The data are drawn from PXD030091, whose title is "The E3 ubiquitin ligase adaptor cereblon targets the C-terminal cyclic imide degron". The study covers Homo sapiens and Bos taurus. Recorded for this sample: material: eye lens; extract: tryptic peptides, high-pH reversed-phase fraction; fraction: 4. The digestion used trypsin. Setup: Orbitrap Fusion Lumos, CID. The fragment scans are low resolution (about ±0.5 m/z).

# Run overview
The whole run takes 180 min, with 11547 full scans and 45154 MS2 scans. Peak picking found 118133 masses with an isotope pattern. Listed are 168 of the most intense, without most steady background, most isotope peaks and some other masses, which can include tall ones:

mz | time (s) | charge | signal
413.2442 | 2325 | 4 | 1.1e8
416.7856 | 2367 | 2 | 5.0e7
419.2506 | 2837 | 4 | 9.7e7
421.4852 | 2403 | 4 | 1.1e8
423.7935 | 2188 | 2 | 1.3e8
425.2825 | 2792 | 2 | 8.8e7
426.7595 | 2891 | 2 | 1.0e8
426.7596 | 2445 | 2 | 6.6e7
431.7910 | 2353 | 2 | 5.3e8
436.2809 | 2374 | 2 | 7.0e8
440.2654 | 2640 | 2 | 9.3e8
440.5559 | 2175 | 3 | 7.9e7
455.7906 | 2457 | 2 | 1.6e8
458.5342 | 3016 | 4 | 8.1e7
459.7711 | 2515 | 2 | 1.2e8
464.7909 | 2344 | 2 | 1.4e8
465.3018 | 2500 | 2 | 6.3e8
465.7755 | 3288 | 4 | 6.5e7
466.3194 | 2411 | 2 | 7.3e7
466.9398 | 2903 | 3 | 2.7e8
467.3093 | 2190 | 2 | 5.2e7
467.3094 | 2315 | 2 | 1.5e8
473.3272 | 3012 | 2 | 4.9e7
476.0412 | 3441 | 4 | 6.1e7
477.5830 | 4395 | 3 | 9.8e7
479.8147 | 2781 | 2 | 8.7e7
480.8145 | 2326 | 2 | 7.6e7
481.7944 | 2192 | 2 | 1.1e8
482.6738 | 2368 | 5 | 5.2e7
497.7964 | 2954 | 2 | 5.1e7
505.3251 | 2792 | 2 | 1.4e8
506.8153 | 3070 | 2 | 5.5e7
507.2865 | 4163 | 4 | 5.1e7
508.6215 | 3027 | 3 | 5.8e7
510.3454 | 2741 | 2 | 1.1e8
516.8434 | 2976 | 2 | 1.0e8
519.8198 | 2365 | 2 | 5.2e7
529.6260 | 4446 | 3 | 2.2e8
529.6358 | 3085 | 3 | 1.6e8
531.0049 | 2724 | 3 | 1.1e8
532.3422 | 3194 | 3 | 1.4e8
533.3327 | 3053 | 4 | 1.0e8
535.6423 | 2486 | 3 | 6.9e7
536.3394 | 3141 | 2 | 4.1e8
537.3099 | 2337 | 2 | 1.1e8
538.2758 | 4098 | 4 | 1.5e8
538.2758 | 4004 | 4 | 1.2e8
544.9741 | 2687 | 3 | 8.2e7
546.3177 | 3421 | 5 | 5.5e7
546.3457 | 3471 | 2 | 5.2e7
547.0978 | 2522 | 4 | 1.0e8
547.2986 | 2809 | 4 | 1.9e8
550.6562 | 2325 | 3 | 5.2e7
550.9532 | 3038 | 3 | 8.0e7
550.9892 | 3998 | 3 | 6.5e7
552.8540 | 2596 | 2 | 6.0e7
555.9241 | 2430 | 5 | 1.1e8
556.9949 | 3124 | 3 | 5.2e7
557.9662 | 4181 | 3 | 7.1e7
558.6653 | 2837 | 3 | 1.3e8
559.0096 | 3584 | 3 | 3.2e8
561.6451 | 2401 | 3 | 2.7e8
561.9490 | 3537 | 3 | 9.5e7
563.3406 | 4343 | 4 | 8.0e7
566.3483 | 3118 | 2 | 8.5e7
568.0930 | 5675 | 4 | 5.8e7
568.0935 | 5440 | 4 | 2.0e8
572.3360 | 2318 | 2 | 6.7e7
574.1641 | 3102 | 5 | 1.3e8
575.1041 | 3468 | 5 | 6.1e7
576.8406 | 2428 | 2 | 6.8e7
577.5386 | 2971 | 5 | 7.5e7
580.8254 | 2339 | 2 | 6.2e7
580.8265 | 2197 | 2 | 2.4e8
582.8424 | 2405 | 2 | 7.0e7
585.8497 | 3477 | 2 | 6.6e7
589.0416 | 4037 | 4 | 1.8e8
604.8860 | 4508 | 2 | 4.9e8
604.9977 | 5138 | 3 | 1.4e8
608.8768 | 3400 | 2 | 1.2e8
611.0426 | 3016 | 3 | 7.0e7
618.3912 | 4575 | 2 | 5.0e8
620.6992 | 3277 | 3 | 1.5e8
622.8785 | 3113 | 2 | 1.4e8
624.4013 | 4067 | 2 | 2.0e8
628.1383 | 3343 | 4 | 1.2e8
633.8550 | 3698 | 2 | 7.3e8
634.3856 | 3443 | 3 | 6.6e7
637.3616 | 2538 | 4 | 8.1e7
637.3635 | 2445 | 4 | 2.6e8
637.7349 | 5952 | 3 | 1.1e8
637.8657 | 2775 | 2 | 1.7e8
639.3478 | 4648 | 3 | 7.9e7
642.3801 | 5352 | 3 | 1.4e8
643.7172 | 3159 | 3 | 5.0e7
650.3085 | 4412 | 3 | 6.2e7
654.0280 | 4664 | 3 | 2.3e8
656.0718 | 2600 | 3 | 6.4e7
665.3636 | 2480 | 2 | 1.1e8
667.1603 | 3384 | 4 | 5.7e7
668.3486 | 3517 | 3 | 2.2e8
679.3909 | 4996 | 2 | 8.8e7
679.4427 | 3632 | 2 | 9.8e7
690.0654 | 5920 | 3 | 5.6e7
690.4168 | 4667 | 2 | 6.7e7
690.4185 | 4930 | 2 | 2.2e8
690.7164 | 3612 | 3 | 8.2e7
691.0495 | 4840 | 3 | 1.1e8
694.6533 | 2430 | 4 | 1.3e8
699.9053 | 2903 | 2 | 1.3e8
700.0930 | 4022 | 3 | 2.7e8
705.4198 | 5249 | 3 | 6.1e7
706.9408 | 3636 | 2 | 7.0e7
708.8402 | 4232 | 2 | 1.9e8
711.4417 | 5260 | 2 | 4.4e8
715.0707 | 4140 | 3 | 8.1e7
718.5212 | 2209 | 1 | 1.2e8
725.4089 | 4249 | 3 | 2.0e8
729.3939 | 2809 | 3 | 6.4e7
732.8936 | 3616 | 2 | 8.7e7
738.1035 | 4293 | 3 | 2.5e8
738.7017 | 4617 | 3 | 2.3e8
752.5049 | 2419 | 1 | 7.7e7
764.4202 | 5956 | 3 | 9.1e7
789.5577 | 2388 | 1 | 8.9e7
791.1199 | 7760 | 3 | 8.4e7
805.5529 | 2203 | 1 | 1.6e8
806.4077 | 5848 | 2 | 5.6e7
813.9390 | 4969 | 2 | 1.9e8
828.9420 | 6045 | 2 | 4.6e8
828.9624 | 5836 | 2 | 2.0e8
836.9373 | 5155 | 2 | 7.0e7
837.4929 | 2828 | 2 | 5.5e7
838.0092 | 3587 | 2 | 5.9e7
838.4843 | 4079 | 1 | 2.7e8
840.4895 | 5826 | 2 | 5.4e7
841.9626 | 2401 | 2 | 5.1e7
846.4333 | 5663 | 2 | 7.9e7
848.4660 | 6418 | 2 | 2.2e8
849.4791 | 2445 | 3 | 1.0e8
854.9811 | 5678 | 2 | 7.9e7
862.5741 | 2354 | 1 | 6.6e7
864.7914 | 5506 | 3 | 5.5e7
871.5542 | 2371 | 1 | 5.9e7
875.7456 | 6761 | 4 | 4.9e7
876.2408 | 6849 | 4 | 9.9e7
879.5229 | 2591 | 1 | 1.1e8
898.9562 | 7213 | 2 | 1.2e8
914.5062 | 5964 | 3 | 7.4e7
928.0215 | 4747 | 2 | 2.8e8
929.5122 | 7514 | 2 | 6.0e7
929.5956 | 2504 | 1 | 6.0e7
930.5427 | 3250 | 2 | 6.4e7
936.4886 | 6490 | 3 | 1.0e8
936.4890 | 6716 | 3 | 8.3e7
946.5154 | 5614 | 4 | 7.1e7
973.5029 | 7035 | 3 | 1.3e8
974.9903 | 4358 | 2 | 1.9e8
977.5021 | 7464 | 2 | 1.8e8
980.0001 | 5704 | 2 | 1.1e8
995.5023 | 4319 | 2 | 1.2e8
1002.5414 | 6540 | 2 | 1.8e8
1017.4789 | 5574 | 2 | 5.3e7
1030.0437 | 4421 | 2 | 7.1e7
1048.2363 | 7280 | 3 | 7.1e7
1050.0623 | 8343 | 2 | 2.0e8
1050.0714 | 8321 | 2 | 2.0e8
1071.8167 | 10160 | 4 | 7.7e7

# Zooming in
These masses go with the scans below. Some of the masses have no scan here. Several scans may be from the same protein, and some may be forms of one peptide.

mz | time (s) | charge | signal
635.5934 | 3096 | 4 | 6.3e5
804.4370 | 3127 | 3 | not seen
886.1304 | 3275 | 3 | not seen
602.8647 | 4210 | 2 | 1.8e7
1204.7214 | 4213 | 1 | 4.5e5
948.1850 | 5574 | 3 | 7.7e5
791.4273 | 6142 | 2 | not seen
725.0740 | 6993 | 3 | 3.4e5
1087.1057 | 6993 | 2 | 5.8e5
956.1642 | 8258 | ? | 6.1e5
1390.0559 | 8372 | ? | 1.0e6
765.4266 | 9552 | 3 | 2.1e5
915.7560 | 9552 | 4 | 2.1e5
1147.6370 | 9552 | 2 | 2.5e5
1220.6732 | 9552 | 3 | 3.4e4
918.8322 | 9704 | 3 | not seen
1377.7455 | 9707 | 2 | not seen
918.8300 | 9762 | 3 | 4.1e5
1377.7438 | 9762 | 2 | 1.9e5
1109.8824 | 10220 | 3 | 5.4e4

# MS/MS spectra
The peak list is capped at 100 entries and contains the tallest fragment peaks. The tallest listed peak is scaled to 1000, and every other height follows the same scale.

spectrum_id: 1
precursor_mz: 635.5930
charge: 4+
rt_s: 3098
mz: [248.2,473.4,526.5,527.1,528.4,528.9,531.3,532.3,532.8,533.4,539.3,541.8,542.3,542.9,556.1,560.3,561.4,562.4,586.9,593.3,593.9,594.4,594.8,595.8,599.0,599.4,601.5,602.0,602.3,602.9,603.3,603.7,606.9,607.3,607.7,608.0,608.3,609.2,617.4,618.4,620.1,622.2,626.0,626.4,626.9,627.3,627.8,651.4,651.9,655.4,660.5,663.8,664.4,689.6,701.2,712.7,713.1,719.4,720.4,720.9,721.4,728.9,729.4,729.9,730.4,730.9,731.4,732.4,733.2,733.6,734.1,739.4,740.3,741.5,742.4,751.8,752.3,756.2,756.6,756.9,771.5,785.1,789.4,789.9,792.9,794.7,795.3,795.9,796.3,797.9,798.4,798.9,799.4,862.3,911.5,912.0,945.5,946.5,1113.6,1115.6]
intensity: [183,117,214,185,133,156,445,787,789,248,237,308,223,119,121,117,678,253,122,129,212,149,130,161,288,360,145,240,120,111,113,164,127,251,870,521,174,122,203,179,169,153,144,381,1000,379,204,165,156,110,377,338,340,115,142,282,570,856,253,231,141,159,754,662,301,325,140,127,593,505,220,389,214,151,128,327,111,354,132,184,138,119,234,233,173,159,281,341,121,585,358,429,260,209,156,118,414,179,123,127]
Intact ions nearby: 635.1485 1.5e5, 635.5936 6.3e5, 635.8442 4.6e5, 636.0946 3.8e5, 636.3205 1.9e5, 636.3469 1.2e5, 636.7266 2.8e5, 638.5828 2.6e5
Labelled peaks:
y9(2+) 606.9
y10(2+) 663.8
y11(2+) 729.4
y12(2+) 797.9
b5 719.4
b7 945.5
b8(2+) 541.8
y3 or b3 561.4
b9(2+) or y14(3+) 607.7
y16(3+) or b16(3+) 660.5
b5 isotope 720.4
b7 isotope 946.5
Candidate: (tmt)-AFLASPEHMNRPINGNGK(tmt)Q
Chance of being right: 99%

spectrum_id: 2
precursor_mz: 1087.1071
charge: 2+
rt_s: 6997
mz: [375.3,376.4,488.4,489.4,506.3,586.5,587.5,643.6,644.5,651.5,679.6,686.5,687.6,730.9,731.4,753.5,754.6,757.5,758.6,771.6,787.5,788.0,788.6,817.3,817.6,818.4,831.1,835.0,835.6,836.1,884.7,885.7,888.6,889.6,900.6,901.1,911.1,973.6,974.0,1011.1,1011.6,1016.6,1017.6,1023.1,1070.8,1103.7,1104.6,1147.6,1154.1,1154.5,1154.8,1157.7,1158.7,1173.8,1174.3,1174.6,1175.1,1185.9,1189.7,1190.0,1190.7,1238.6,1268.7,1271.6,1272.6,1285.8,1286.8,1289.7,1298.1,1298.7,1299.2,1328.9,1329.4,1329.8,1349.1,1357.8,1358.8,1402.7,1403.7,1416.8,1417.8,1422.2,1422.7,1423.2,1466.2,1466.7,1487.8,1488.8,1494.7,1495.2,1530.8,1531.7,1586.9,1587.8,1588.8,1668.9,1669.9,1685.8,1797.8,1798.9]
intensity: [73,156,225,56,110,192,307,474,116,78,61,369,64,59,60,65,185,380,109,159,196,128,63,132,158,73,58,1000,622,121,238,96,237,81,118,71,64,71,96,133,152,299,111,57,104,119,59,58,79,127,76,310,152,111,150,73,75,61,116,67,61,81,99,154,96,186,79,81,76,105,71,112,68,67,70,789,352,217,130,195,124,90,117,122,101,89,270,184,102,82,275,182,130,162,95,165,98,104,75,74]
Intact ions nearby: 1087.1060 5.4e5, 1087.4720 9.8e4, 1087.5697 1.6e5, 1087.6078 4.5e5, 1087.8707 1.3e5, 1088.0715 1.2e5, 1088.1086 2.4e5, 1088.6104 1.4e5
Labelled peaks:
y1 376.4
y3 586.5
y4 643.6
y5 771.6
y6 884.7
y7 1070.8
y8 1157.7
y9 1285.8
y10 1416.8
y11 1487.8
y12 1586.9
b2 488.4
b3 587.5
b4 686.5
b5 757.5
b6 888.6
b7 1016.6
b8 1103.7
b9 1289.7
b10 1402.7
b11 1530.8
b12 1587.8
y5-H2O 753.5
y5-NH3 754.6
y9-NH3 1268.7
b9-H2O 1271.6
y4 isotope 644.5
b4 isotope 687.6
b5 isotope 758.6
y6 isotope 885.7
b6 isotope 889.6
b7 isotope 1017.6
b8 isotope 1104.6
y8 isotope 1158.7
b9-H2O isotope 1272.6
y9 isotope 1286.8
b10 isotope 1403.7
y10 isotope 1417.8
y11 isotope 1488.8
b11 isotope 1531.7
b12 isotope 1588.8
Candidate: (tmt)-EEVVAMQSWLQGPLK(tmt)
Chance of being right: 99%

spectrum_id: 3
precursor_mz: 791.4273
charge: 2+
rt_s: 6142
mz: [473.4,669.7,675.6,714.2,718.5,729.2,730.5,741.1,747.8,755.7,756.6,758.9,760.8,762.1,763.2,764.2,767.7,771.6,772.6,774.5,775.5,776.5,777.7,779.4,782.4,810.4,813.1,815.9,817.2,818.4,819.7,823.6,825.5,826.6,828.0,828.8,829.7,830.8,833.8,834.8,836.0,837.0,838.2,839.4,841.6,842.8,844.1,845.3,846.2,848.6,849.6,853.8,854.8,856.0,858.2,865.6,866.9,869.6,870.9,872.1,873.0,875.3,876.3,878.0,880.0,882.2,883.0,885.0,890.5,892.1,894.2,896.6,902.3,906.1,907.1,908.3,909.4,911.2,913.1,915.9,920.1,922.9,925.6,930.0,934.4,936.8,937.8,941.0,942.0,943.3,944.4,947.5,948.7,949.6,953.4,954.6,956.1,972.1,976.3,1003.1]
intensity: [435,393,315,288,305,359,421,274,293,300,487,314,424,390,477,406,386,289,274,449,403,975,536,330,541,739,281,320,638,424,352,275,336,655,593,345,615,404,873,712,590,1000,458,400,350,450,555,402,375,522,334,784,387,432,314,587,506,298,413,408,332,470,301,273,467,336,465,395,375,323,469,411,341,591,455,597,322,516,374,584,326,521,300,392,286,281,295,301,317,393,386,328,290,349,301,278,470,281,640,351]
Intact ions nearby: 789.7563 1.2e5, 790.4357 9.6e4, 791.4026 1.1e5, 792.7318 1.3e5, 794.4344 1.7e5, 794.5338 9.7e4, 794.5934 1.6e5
Labelled peaks: nothing assigned
Candidate: not identified

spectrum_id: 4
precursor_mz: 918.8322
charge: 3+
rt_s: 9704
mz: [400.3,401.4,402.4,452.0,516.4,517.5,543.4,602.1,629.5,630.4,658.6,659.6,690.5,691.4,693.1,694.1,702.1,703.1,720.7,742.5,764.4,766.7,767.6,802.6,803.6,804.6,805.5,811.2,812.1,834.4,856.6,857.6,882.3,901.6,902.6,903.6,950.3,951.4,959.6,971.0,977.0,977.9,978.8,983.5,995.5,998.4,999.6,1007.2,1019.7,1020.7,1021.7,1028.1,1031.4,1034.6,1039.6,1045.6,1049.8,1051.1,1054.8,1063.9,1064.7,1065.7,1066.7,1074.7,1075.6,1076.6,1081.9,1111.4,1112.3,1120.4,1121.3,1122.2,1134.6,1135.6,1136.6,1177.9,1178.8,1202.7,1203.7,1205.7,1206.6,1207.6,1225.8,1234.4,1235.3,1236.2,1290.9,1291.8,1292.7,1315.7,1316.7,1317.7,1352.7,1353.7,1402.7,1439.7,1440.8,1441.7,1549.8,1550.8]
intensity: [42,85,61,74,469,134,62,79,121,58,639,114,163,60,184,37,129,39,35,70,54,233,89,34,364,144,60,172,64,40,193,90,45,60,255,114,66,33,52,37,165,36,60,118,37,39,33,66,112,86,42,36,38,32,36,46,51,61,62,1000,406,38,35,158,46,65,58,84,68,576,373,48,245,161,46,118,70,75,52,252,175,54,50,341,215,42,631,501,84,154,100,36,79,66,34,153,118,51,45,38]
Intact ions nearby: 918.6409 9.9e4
Labelled peaks:
y3 401.4
y4 516.4
y5 629.5
y6 742.5
y7 856.6
y8 1019.7
y9 1134.6
y10 1205.7
y12 1439.7
y12(2+) 720.7
y17(2+) 977.0
b4 543.4
b5 690.5
b6 803.6
b7 902.6
b8 959.6
b9 1074.7
b10 1202.7
b11 1315.7
b11(2+) 658.6
b12(2+) 702.1
b14(2+) 811.2
b17(2+) 1007.2
b18(2+) 1063.9
b19(2+) 1120.4
b20(2+) 1177.9
b21(2+) 1234.4
b22(2+) 1290.9
b12-H2O(2+) 693.1
b13-H2O(2+) 766.7
b19-H2O(2+) 1111.4
y4 isotope 517.5
y5 isotope 630.4
b5 isotope 691.4
b6 isotope 804.6
y7 isotope 857.6
b7 isotope 903.6
y8 isotope 1020.7
b9 isotope 1075.6
y9 isotope 1135.6
b10 isotope 1203.7
y10 isotope 1206.6
b11 isotope 1316.7
y12 isotope 1440.8
Candidate: (tmt)-GGQAFIVGDQISFADYNLLDLLR
Chance of being right: 90%

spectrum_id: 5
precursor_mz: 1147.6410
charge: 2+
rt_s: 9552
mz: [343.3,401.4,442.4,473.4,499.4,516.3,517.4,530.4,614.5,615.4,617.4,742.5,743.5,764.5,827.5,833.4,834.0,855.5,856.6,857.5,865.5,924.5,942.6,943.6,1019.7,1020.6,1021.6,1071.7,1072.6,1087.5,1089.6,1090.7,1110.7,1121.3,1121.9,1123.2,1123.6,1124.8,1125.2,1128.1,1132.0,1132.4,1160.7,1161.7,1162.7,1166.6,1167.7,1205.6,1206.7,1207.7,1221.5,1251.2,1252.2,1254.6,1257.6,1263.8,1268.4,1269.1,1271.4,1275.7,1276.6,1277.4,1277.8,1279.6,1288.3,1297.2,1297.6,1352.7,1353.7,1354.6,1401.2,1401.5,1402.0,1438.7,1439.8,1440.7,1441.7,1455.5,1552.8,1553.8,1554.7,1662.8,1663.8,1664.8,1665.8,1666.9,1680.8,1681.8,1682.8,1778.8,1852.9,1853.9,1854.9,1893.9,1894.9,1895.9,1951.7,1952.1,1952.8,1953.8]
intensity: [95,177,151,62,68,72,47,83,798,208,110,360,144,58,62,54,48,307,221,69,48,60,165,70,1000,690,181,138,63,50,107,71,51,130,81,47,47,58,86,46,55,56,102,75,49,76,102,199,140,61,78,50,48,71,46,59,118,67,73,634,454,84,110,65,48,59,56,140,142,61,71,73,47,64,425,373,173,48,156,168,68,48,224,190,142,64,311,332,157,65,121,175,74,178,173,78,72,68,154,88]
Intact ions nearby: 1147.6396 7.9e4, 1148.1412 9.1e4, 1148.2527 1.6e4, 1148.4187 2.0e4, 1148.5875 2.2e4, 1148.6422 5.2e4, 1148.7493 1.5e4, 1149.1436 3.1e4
Compared with scan 4, the neutral mass is about 460.21 Da lighter. The peaks in common include scan 4's y3, y4, y7, y8, y10 and y12. Moved by the same mass: that scan's b6 to 343.3 (b1 here), b7 to 442.4 (b2 here), b8 to 499.4 (b3 here), b9 to 614.5 (b4 here), b11 to 855.5 (b6 here).
Labelled peaks:
y3 401.4
y4 516.3
y7 856.6
y8 1019.7
y10 1205.6
y11 1352.7
y12 1439.8
y14 1680.8
y16 1852.9
y17 1952.1
b1 343.3
b2 442.4
b3 499.4
b4 614.5
b6 855.5
b7 942.6
b8 1089.6
b9 1160.7
b10 1275.7
b11 1438.7
b15 1893.9
b7-H2O 924.5
b8-H2O 1071.7
b10-H2O 1257.6
a6 827.5
y6 or b5 742.5
b12 or y13 1552.8
b4 isotope 615.4
y7 isotope 857.5
b7 isotope 943.6
y8 isotope 1020.6
b8 isotope 1090.7
b9 isotope 1161.7
y10 isotope 1206.7
b10 isotope 1276.6
y11 isotope 1353.7
y12 isotope 1440.7
y14 isotope 1681.8
b15 isotope 1894.9
Candidate: (tmt)-IVGDQISFADYNLLDLLR
Chance of being right: 90%

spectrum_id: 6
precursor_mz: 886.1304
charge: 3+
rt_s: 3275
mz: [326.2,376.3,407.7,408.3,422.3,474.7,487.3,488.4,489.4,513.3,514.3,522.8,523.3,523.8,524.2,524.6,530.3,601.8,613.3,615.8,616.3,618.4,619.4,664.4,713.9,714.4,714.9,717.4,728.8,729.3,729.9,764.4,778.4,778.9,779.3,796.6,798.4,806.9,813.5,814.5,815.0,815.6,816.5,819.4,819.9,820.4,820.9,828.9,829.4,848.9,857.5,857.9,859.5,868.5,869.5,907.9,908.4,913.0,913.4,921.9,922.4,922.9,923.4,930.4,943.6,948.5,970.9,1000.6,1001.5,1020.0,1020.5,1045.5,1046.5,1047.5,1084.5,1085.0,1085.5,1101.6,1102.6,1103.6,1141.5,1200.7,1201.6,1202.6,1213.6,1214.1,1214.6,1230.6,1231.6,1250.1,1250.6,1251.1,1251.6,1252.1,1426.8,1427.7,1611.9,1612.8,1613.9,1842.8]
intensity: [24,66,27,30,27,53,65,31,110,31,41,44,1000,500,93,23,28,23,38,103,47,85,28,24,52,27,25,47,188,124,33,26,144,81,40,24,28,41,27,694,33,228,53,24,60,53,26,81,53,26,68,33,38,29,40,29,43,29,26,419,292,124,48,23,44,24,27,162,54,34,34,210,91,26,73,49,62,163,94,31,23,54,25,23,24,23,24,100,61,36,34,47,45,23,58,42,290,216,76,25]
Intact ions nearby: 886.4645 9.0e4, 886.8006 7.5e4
Labelled peaks:
y1 376.3
y2 489.4
y3 618.4
y4 717.4
y5 814.5
y5(2+) 407.7
y6 943.6
y7 1000.6
y8 1101.6
y9 1200.7
y11 1426.8
y11(2+) 713.9
y13 1611.9
b3 530.3
b5 714.4
b6(2+) 422.3
b7 930.4
b8 1045.5
b8(2+) 523.3
b10 1230.6
b10(2+) 615.8
b11(2+) 664.4
b12(2+) 728.8
b13(2+) 778.9
b14(2+) 828.9
b15(2+) 857.5
b16 1842.8
b16(2+) 921.9
y5-H2O 796.6
b3-NH3 513.3
b10-NH3 1213.6
y3 isotope 619.4
y7 isotope 1001.5
b8 isotope 1046.5
y9 isotope 1201.6
b10 isotope 1231.6
y11 isotope 1427.7
y13 isotope 1612.8
Candidate: (tmt)-GSRPSESN(deam)GQPEVTGEPVELK(tmt)
Chance of being right: 98%

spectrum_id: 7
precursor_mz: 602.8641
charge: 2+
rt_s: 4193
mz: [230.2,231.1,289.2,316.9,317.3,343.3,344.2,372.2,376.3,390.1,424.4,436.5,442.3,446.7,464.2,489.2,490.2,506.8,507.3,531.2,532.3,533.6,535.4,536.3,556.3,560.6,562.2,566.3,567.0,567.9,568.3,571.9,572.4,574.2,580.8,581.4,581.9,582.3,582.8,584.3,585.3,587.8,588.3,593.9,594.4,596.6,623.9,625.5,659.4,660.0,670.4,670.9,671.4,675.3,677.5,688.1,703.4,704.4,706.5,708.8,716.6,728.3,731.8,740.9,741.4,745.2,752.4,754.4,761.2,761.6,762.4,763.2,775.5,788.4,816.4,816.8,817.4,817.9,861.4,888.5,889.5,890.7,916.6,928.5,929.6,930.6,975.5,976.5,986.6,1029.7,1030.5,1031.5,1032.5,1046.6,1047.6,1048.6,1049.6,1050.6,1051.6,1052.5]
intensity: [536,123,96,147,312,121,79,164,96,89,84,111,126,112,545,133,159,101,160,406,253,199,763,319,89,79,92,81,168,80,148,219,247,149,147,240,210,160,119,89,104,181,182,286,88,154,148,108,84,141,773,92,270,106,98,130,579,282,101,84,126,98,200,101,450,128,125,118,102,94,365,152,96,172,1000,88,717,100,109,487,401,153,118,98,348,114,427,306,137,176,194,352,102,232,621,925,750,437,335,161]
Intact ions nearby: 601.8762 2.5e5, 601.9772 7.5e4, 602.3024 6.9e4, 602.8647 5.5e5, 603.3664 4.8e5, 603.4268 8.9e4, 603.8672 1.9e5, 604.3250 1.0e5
Labelled peaks:
y6 670.4
y7 741.4
y8 888.5
b1 317.3
b2 464.2
b3 535.4
b5 703.4
b6 816.4
b7 929.6
b8 1030.5
y3-NH3 372.2
y5-NH3 556.3
a1 289.2
a3 507.3
p-H2O(2+) 593.9
b3 isotope 536.3
b5 isotope 704.4
b7 isotope 930.6
Candidate: (tmt)-SFAPAILTR
Chance of being right: 90%

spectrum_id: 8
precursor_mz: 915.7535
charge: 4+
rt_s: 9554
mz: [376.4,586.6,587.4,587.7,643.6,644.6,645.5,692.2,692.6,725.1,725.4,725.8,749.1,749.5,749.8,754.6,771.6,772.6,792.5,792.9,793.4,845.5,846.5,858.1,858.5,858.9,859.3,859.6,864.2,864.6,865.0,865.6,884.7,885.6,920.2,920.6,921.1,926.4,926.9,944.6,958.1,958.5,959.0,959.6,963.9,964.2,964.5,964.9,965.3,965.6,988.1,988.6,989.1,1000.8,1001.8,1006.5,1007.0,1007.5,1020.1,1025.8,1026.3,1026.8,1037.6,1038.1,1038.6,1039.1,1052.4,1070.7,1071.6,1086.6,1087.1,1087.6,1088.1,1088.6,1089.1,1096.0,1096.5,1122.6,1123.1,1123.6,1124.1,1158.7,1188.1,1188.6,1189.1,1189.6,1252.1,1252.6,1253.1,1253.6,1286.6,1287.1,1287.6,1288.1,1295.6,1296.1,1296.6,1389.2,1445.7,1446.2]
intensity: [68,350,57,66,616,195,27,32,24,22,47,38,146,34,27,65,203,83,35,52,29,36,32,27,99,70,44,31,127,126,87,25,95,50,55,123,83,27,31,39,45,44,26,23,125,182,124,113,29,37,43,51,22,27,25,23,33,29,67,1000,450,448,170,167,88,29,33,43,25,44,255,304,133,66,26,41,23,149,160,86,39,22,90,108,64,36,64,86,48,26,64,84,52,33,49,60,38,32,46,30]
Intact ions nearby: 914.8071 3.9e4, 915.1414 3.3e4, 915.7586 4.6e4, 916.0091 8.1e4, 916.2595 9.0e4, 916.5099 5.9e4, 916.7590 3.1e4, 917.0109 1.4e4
Against scan 2, the neutral mass is about 1486.79 Da heavier. The peaks in common include that scan's y1, y3, y4, y5, y6 and y7.
Labelled peaks:
y1 376.4
y3 586.6
y4 643.6
y5 771.6
y6 884.7
y7 1070.7
b7 958.5
b8 1086.6
b14(2+) 1037.6
b15(2+) 1087.1
b16(2+) 1122.6
b17(2+) 1188.6
b18(2+) 1252.6
y4 isotope 644.6
y5 isotope 772.6
y6 isotope 885.6
y7 isotope 1071.6
Candidate: (tmt)-MLLADQGQSWK(tmt)EEVVAMQSWLQGPLK(tmt)
Chance of being right: 99%

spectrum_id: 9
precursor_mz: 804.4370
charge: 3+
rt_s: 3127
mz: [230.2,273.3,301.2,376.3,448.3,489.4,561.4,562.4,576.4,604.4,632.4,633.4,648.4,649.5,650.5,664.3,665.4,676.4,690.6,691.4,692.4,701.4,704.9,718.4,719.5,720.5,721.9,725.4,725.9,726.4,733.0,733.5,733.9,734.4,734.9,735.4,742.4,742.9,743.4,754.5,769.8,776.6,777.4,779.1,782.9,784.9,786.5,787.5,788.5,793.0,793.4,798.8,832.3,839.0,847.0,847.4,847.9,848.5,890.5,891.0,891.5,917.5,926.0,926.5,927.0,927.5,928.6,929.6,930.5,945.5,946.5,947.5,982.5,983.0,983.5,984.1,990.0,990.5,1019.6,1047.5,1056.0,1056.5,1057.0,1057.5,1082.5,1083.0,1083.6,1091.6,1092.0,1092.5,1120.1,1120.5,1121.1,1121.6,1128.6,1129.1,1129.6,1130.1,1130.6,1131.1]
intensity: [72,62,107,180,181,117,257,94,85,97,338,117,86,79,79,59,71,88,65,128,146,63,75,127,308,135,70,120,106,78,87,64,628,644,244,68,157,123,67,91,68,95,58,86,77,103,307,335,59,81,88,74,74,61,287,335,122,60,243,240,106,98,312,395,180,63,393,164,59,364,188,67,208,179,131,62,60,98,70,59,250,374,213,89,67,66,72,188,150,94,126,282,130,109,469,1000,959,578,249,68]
Relative to scan 1, this peptide measures about 128.05 Da lighter. Shared peaks include that scan's b5 and b7. Moved by the same mass, divided by the ion's charge: scan 1's y11(2+) to 665.4 (y10(2+) here), y12(2+) to 733.9 (y11(2+) here).
Labelled peaks:
y1 376.3
y4 604.4
y5 718.4
y7 928.6
y10(2+) 665.4
y11(2+) 733.9
y13(2+) 847.0
y14(2+) 890.5
y15(2+) 926.0
y16(2+) 982.5
y17(2+) 1056.5
b1 301.2
b2 448.3
b3 561.4
b4 632.4
b5 719.5
b7 945.5
b8 1082.5
b10(2+) 664.3
b11(2+) 742.4
b16(2+) 990.5
a1 273.3
a5 691.4
b3 isotope 562.4
b4 isotope 633.4
b5 isotope 720.5
y7 isotope 929.6
b7 isotope 946.5
Candidate: (tmt)-AFLASPEHMNRPINGNGK(tmt)
Chance of being right: 99%

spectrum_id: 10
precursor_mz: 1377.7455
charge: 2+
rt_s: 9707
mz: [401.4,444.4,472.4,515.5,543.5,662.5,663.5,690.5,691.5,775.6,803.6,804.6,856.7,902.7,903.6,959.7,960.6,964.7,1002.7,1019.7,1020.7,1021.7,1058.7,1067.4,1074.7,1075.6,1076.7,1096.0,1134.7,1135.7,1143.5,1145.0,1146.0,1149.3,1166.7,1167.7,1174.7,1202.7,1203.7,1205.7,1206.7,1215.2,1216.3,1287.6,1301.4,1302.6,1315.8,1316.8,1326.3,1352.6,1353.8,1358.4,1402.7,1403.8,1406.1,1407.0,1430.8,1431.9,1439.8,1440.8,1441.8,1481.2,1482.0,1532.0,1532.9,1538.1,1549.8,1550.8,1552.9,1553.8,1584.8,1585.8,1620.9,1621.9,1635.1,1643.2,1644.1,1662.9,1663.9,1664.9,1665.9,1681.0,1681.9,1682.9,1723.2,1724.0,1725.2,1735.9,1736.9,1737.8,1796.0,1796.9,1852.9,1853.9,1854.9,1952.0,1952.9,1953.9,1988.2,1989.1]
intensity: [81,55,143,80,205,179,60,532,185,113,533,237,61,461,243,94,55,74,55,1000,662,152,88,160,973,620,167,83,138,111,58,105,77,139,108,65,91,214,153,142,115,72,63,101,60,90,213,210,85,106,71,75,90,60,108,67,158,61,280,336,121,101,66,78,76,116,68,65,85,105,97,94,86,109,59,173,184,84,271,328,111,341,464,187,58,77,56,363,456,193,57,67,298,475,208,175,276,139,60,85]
Same neutral mass as scan 4, at another charge and at about the same time. The peaks in common include scan 4's b10, b11, y3, y7, y8, y9, y10 and y12.
Labelled peaks:
y3 401.4
y7 856.7
y8 1019.7
y9 1134.7
y10 1205.7
y11 1352.6
y12 1439.8
y13 1552.9
y14 1681.0
y15 1796.0
y16 1852.9
y17 1952.0
b3 472.4
b4 543.5
b5 690.5
b6 803.6
b7 902.7
b8 959.7
b9 1074.7
b10 1202.7
b11 1315.8
b12 1402.7
b13 1549.8
b14 1620.9
b15 1735.9
y8-NH3 1002.7
b13-H2O 1532.0
a3 444.4
a4 515.5
a5 662.5
a6 775.6
a10 1174.7
b5 isotope 691.5
b6 isotope 804.6
b7 isotope 903.6
b8 isotope 960.6
y8 isotope 1020.7
b9 isotope 1075.6
y9 isotope 1135.7
b10 isotope 1203.7
y10 isotope 1206.7
b11 isotope 1316.8
y11 isotope 1353.8
b12 isotope 1403.8
b13 isotope 1550.8
b15 isotope 1736.9
y15 isotope 1796.9
Candidate: (tmt)-GGQAFIVGDQISFADYNLLDLLR
Chance of being right: 90%

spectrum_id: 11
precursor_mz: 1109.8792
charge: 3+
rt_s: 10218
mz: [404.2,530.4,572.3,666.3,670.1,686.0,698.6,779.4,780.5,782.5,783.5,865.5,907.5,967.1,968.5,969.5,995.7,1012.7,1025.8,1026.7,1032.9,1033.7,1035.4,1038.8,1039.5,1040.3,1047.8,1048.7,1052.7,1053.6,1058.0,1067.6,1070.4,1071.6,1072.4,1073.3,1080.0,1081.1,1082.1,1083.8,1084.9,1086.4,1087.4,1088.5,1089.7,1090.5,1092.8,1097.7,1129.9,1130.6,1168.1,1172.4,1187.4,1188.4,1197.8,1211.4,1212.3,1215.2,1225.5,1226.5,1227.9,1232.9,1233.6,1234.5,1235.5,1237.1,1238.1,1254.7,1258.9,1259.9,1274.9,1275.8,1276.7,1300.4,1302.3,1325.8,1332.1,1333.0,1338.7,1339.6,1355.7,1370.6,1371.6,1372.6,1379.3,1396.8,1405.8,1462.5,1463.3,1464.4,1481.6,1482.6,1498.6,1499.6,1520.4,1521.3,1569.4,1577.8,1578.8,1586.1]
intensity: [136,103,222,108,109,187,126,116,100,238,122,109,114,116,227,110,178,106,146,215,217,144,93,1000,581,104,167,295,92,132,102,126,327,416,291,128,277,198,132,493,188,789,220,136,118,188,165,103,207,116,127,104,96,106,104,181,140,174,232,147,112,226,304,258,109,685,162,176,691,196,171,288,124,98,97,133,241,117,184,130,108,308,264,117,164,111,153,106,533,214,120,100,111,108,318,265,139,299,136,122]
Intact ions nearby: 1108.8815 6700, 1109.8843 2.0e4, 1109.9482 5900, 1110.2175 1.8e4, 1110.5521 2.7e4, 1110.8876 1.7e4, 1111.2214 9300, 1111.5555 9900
Labelled peaks:
y3 404.2
y5 666.3
y6 779.4
y7 907.5
y8 1070.4
y9 1233.6
y10 1370.6
y11 1498.6
y15(2+) 967.1
y16(2+) 995.7
y23(3+) 1038.8
b3 572.3
b5 782.5
b6 968.5
b7 1097.7
b9 1338.7
b9(2+) 670.1
b18(2+) 1211.4
b20(2+) 1332.1
y11-NH3 1481.6
b5 isotope 783.5
b6 isotope 969.5
y9 isotope 1234.5
b9 isotope 1339.6
y10 isotope 1371.6
y11-NH3 isotope 1482.6
y11 isotope 1499.6
Candidate: (ac)-GDK(tmt)PIWEQIGSSFIQHYYQLFDNDR
Chance of being right: 99%

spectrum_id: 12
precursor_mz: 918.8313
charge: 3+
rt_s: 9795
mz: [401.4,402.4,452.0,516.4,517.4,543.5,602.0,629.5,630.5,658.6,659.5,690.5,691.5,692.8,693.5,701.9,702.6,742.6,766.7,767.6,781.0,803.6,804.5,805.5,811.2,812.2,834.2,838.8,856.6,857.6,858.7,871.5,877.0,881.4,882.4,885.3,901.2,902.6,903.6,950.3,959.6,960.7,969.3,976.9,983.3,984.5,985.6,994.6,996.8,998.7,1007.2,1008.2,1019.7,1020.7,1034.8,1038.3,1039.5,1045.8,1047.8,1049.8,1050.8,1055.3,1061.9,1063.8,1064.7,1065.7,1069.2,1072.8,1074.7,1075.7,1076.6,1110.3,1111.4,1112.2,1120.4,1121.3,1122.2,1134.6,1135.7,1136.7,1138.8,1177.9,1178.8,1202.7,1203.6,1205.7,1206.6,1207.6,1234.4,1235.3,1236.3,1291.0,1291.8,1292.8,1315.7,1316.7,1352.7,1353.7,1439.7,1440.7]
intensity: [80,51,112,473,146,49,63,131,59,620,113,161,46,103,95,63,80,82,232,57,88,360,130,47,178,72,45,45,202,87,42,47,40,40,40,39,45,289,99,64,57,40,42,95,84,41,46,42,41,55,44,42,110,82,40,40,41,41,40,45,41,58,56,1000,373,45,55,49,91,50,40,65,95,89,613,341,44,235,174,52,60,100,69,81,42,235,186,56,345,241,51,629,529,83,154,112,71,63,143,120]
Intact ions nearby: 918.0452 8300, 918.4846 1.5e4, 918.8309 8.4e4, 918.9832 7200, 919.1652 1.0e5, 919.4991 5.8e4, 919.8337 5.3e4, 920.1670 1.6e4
Same precursor as scan 4, but 2 min later. Recurring here: scan 4's y5, y6, y7, y8, y9, y10, y12 and y17(2+).
Labelled peaks:
y3 401.4
y4 516.4
y5 629.5
y6 742.6
y7 856.6
y8 1019.7
y9 1134.6
y10 1205.7
y12 1439.7
y17(2+) 976.9
b4 543.5
b5 690.5
b6 803.6
b7 902.6
b7(2+) 452.0
b8 959.6
b9 1074.7
b10 1202.7
b11 1315.7
b11(2+) 658.6
b14(2+) 811.2
b18(2+) 1063.8
b19(2+) 1120.4
b20(2+) 1177.9
b21(2+) 1234.4
b22(2+) 1291.0
b19-H2O(2+) 1111.4
y4 isotope 517.4
y5 isotope 630.5
b5 isotope 691.5
b6 isotope 804.5
y7 isotope 857.6
b7 isotope 903.6
b8 isotope 960.7
y8 isotope 1020.7
b9 isotope 1075.7
y9 isotope 1135.7
b10 isotope 1203.6
y10 isotope 1206.6
b11 isotope 1316.7
y12 isotope 1440.7
Candidate: (tmt)-GGQAFIVGDQISFADYNLLDLLR
Chance of being right: 90%

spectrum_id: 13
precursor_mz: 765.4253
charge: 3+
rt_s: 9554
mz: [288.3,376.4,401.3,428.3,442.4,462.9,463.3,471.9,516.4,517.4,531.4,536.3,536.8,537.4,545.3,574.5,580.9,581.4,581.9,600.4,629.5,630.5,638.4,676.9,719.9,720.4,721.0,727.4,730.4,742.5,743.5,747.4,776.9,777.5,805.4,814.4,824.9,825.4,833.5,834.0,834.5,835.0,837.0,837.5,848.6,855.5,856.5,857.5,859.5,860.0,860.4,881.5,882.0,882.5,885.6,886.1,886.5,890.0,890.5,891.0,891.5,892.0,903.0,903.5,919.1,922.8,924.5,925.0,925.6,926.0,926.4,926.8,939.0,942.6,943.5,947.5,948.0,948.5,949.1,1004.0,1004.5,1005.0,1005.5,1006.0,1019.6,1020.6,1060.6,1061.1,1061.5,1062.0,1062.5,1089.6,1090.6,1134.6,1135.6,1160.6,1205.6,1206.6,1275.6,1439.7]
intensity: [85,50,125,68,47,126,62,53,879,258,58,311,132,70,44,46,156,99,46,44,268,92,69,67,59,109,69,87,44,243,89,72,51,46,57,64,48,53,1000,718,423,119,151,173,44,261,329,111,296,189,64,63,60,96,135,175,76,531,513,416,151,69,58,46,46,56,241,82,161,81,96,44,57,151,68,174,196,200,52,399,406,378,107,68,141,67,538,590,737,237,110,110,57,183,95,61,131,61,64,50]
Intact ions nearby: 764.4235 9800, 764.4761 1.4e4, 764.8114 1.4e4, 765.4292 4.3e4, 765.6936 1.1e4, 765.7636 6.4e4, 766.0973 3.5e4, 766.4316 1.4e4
Same neutral mass as scan 5, in a different charge state and at about the same time. Recurring here: that scan's b9, b10, y3, y4, y7, y8, y10 and y12.
Labelled peaks:
y2 288.3
y3 401.3
y4 516.4
y5 629.5
y7 856.5
y8 1019.6
y9 1134.6
y10 1205.6
y11(2+) 676.9
y12 1439.7
b2 442.4
b6 855.5
b7 942.6
b8 1089.6
b9 1160.6
b9(2+) 580.9
b10 1275.6
b10(2+) 638.4
b11(2+) 719.9
b13(2+) 833.5
b14(2+) 890.0
b15(2+) 947.5
b16(2+) 1004.5
b17(2+) 1061.1
b6-H2O 837.5
b7-H2O 924.5
y6 or b5 742.5
y4 isotope 517.4
y5 isotope 630.5
y7 isotope 857.5
b7 isotope 943.5
y8 isotope 1020.6
b8 isotope 1090.6
y9 isotope 1135.6
y10 isotope 1206.6
Candidate: (tmt)-IVGDQISFADYNLLDLLR
Chance of being right: 99%

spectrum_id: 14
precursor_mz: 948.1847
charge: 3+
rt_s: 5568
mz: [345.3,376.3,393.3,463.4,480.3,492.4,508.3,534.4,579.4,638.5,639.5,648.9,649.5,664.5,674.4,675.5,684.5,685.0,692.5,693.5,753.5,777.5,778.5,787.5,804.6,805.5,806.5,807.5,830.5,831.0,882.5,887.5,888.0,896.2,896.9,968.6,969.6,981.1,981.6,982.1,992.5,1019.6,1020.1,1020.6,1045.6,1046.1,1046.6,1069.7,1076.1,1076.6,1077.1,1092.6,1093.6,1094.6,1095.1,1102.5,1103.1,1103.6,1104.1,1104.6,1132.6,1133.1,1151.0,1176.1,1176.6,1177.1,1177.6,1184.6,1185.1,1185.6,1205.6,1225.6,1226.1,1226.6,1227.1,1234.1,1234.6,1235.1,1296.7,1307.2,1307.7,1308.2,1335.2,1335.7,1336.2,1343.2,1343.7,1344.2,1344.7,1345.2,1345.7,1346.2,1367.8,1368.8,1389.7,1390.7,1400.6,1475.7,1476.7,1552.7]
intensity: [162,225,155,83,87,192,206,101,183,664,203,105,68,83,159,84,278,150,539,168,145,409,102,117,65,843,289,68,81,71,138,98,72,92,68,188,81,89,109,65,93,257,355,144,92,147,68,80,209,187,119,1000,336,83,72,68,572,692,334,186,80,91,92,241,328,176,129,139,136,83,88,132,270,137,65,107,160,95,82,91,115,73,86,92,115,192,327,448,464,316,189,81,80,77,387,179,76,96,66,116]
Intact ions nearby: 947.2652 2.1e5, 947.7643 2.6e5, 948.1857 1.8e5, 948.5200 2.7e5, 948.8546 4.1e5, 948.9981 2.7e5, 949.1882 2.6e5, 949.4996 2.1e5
Labelled peaks:
y1 376.3
y3 638.5
y4 753.5
y5 882.5
y7 1296.7
y8 1367.8
y8(2+) 684.5
y10(2+) 830.5
y11(2+) 887.5
y13(2+) 1019.6
y14(2+) 1076.1
y15(2+) 1133.1
y16(2+) 1176.6
b1 393.3
b2 492.4
b3 579.4
b4 692.5
b5 805.5
b6 968.6
b7 1069.7
b10 1475.7
b13(2+) 981.1
b14(2+) 1045.6
b15(2+) 1103.6
b16(2+) 1184.6
b17(2+) 1234.6
b5-H2O 787.5
y3 isotope 639.5
b4 isotope 693.5
b5 isotope 806.5
b6 isotope 969.6
y8 isotope 1368.8
b10 isotope 1476.7
Candidate: (tmt)-YVSLIYTNYEAGK(tmt)EDYVK(tmt)
Chance of being right: 99%

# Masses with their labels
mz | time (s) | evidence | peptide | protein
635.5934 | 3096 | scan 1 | (tmt)-AFLASPEHMNRPINGNGK(tmt)Q | GSTP1
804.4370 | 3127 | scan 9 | (tmt)-AFLASPEHMNRPINGNGK(tmt) | GSTP1
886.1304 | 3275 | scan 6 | (tmt)-GSRPSESN(deam)GQPEVTGEPVELK(tmt) | MIP
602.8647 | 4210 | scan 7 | (tmt)-SFAPAILTR | MIP
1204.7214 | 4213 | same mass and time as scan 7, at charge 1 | (tmt)-SFAPAILTR | MIP
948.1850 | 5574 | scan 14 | (tmt)-YVSLIYTNYEAGK(tmt)EDYVK(tmt) | GSTP1
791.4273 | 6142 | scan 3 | no label | -
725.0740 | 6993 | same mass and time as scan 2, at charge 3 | (tmt)-EEVVAMQSWLQGPLK(tmt) | GSTP1
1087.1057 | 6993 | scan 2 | (tmt)-EEVVAMQSWLQGPLK(tmt) | GSTP1
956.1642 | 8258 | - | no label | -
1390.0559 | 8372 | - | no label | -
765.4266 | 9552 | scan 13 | (tmt)-IVGDQISFADYNLLDLLR | GSTP1
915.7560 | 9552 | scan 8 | (tmt)-MLLADQGQSWK(tmt)EEVVAMQSWLQGPLK(tmt) | GSTP1
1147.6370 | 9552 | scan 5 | (tmt)-IVGDQISFADYNLLDLLR | GSTP1
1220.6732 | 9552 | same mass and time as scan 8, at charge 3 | (tmt)-MLLADQGQSWK(tmt)EEVVAMQSWLQGPLK(tmt) | GSTP1
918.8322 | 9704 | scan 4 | (tmt)-GGQAFIVGDQISFADYNLLDLLR | GSTP1
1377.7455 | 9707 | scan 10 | (tmt)-GGQAFIVGDQISFADYNLLDLLR | GSTP1
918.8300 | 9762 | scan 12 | (tmt)-GGQAFIVGDQISFADYNLLDLLR | GSTP1
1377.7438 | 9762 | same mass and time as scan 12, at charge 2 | (tmt)-GGQAFIVGDQISFADYNLLDLLR | GSTP1
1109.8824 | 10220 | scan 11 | (ac)-GDK(tmt)PIWEQIGSSFIQHYYQLFDNDR | NUTF2

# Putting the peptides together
- Scans 1, 2, 4, 5, 8, 9, 10, 12, 13 and 14: 7 peptides of Glutathione S-transferase P (GSTP1, P28801). These scans cover residues 20-45, 104-121, 139-161 and 192-210 of its 210 residues.
- Scans 6 and 7: 2 peptides of Lens fiber major intrinsic protein (MIP, P06624). These scans cover residues 188-196 and 239-259 of its 263 residues.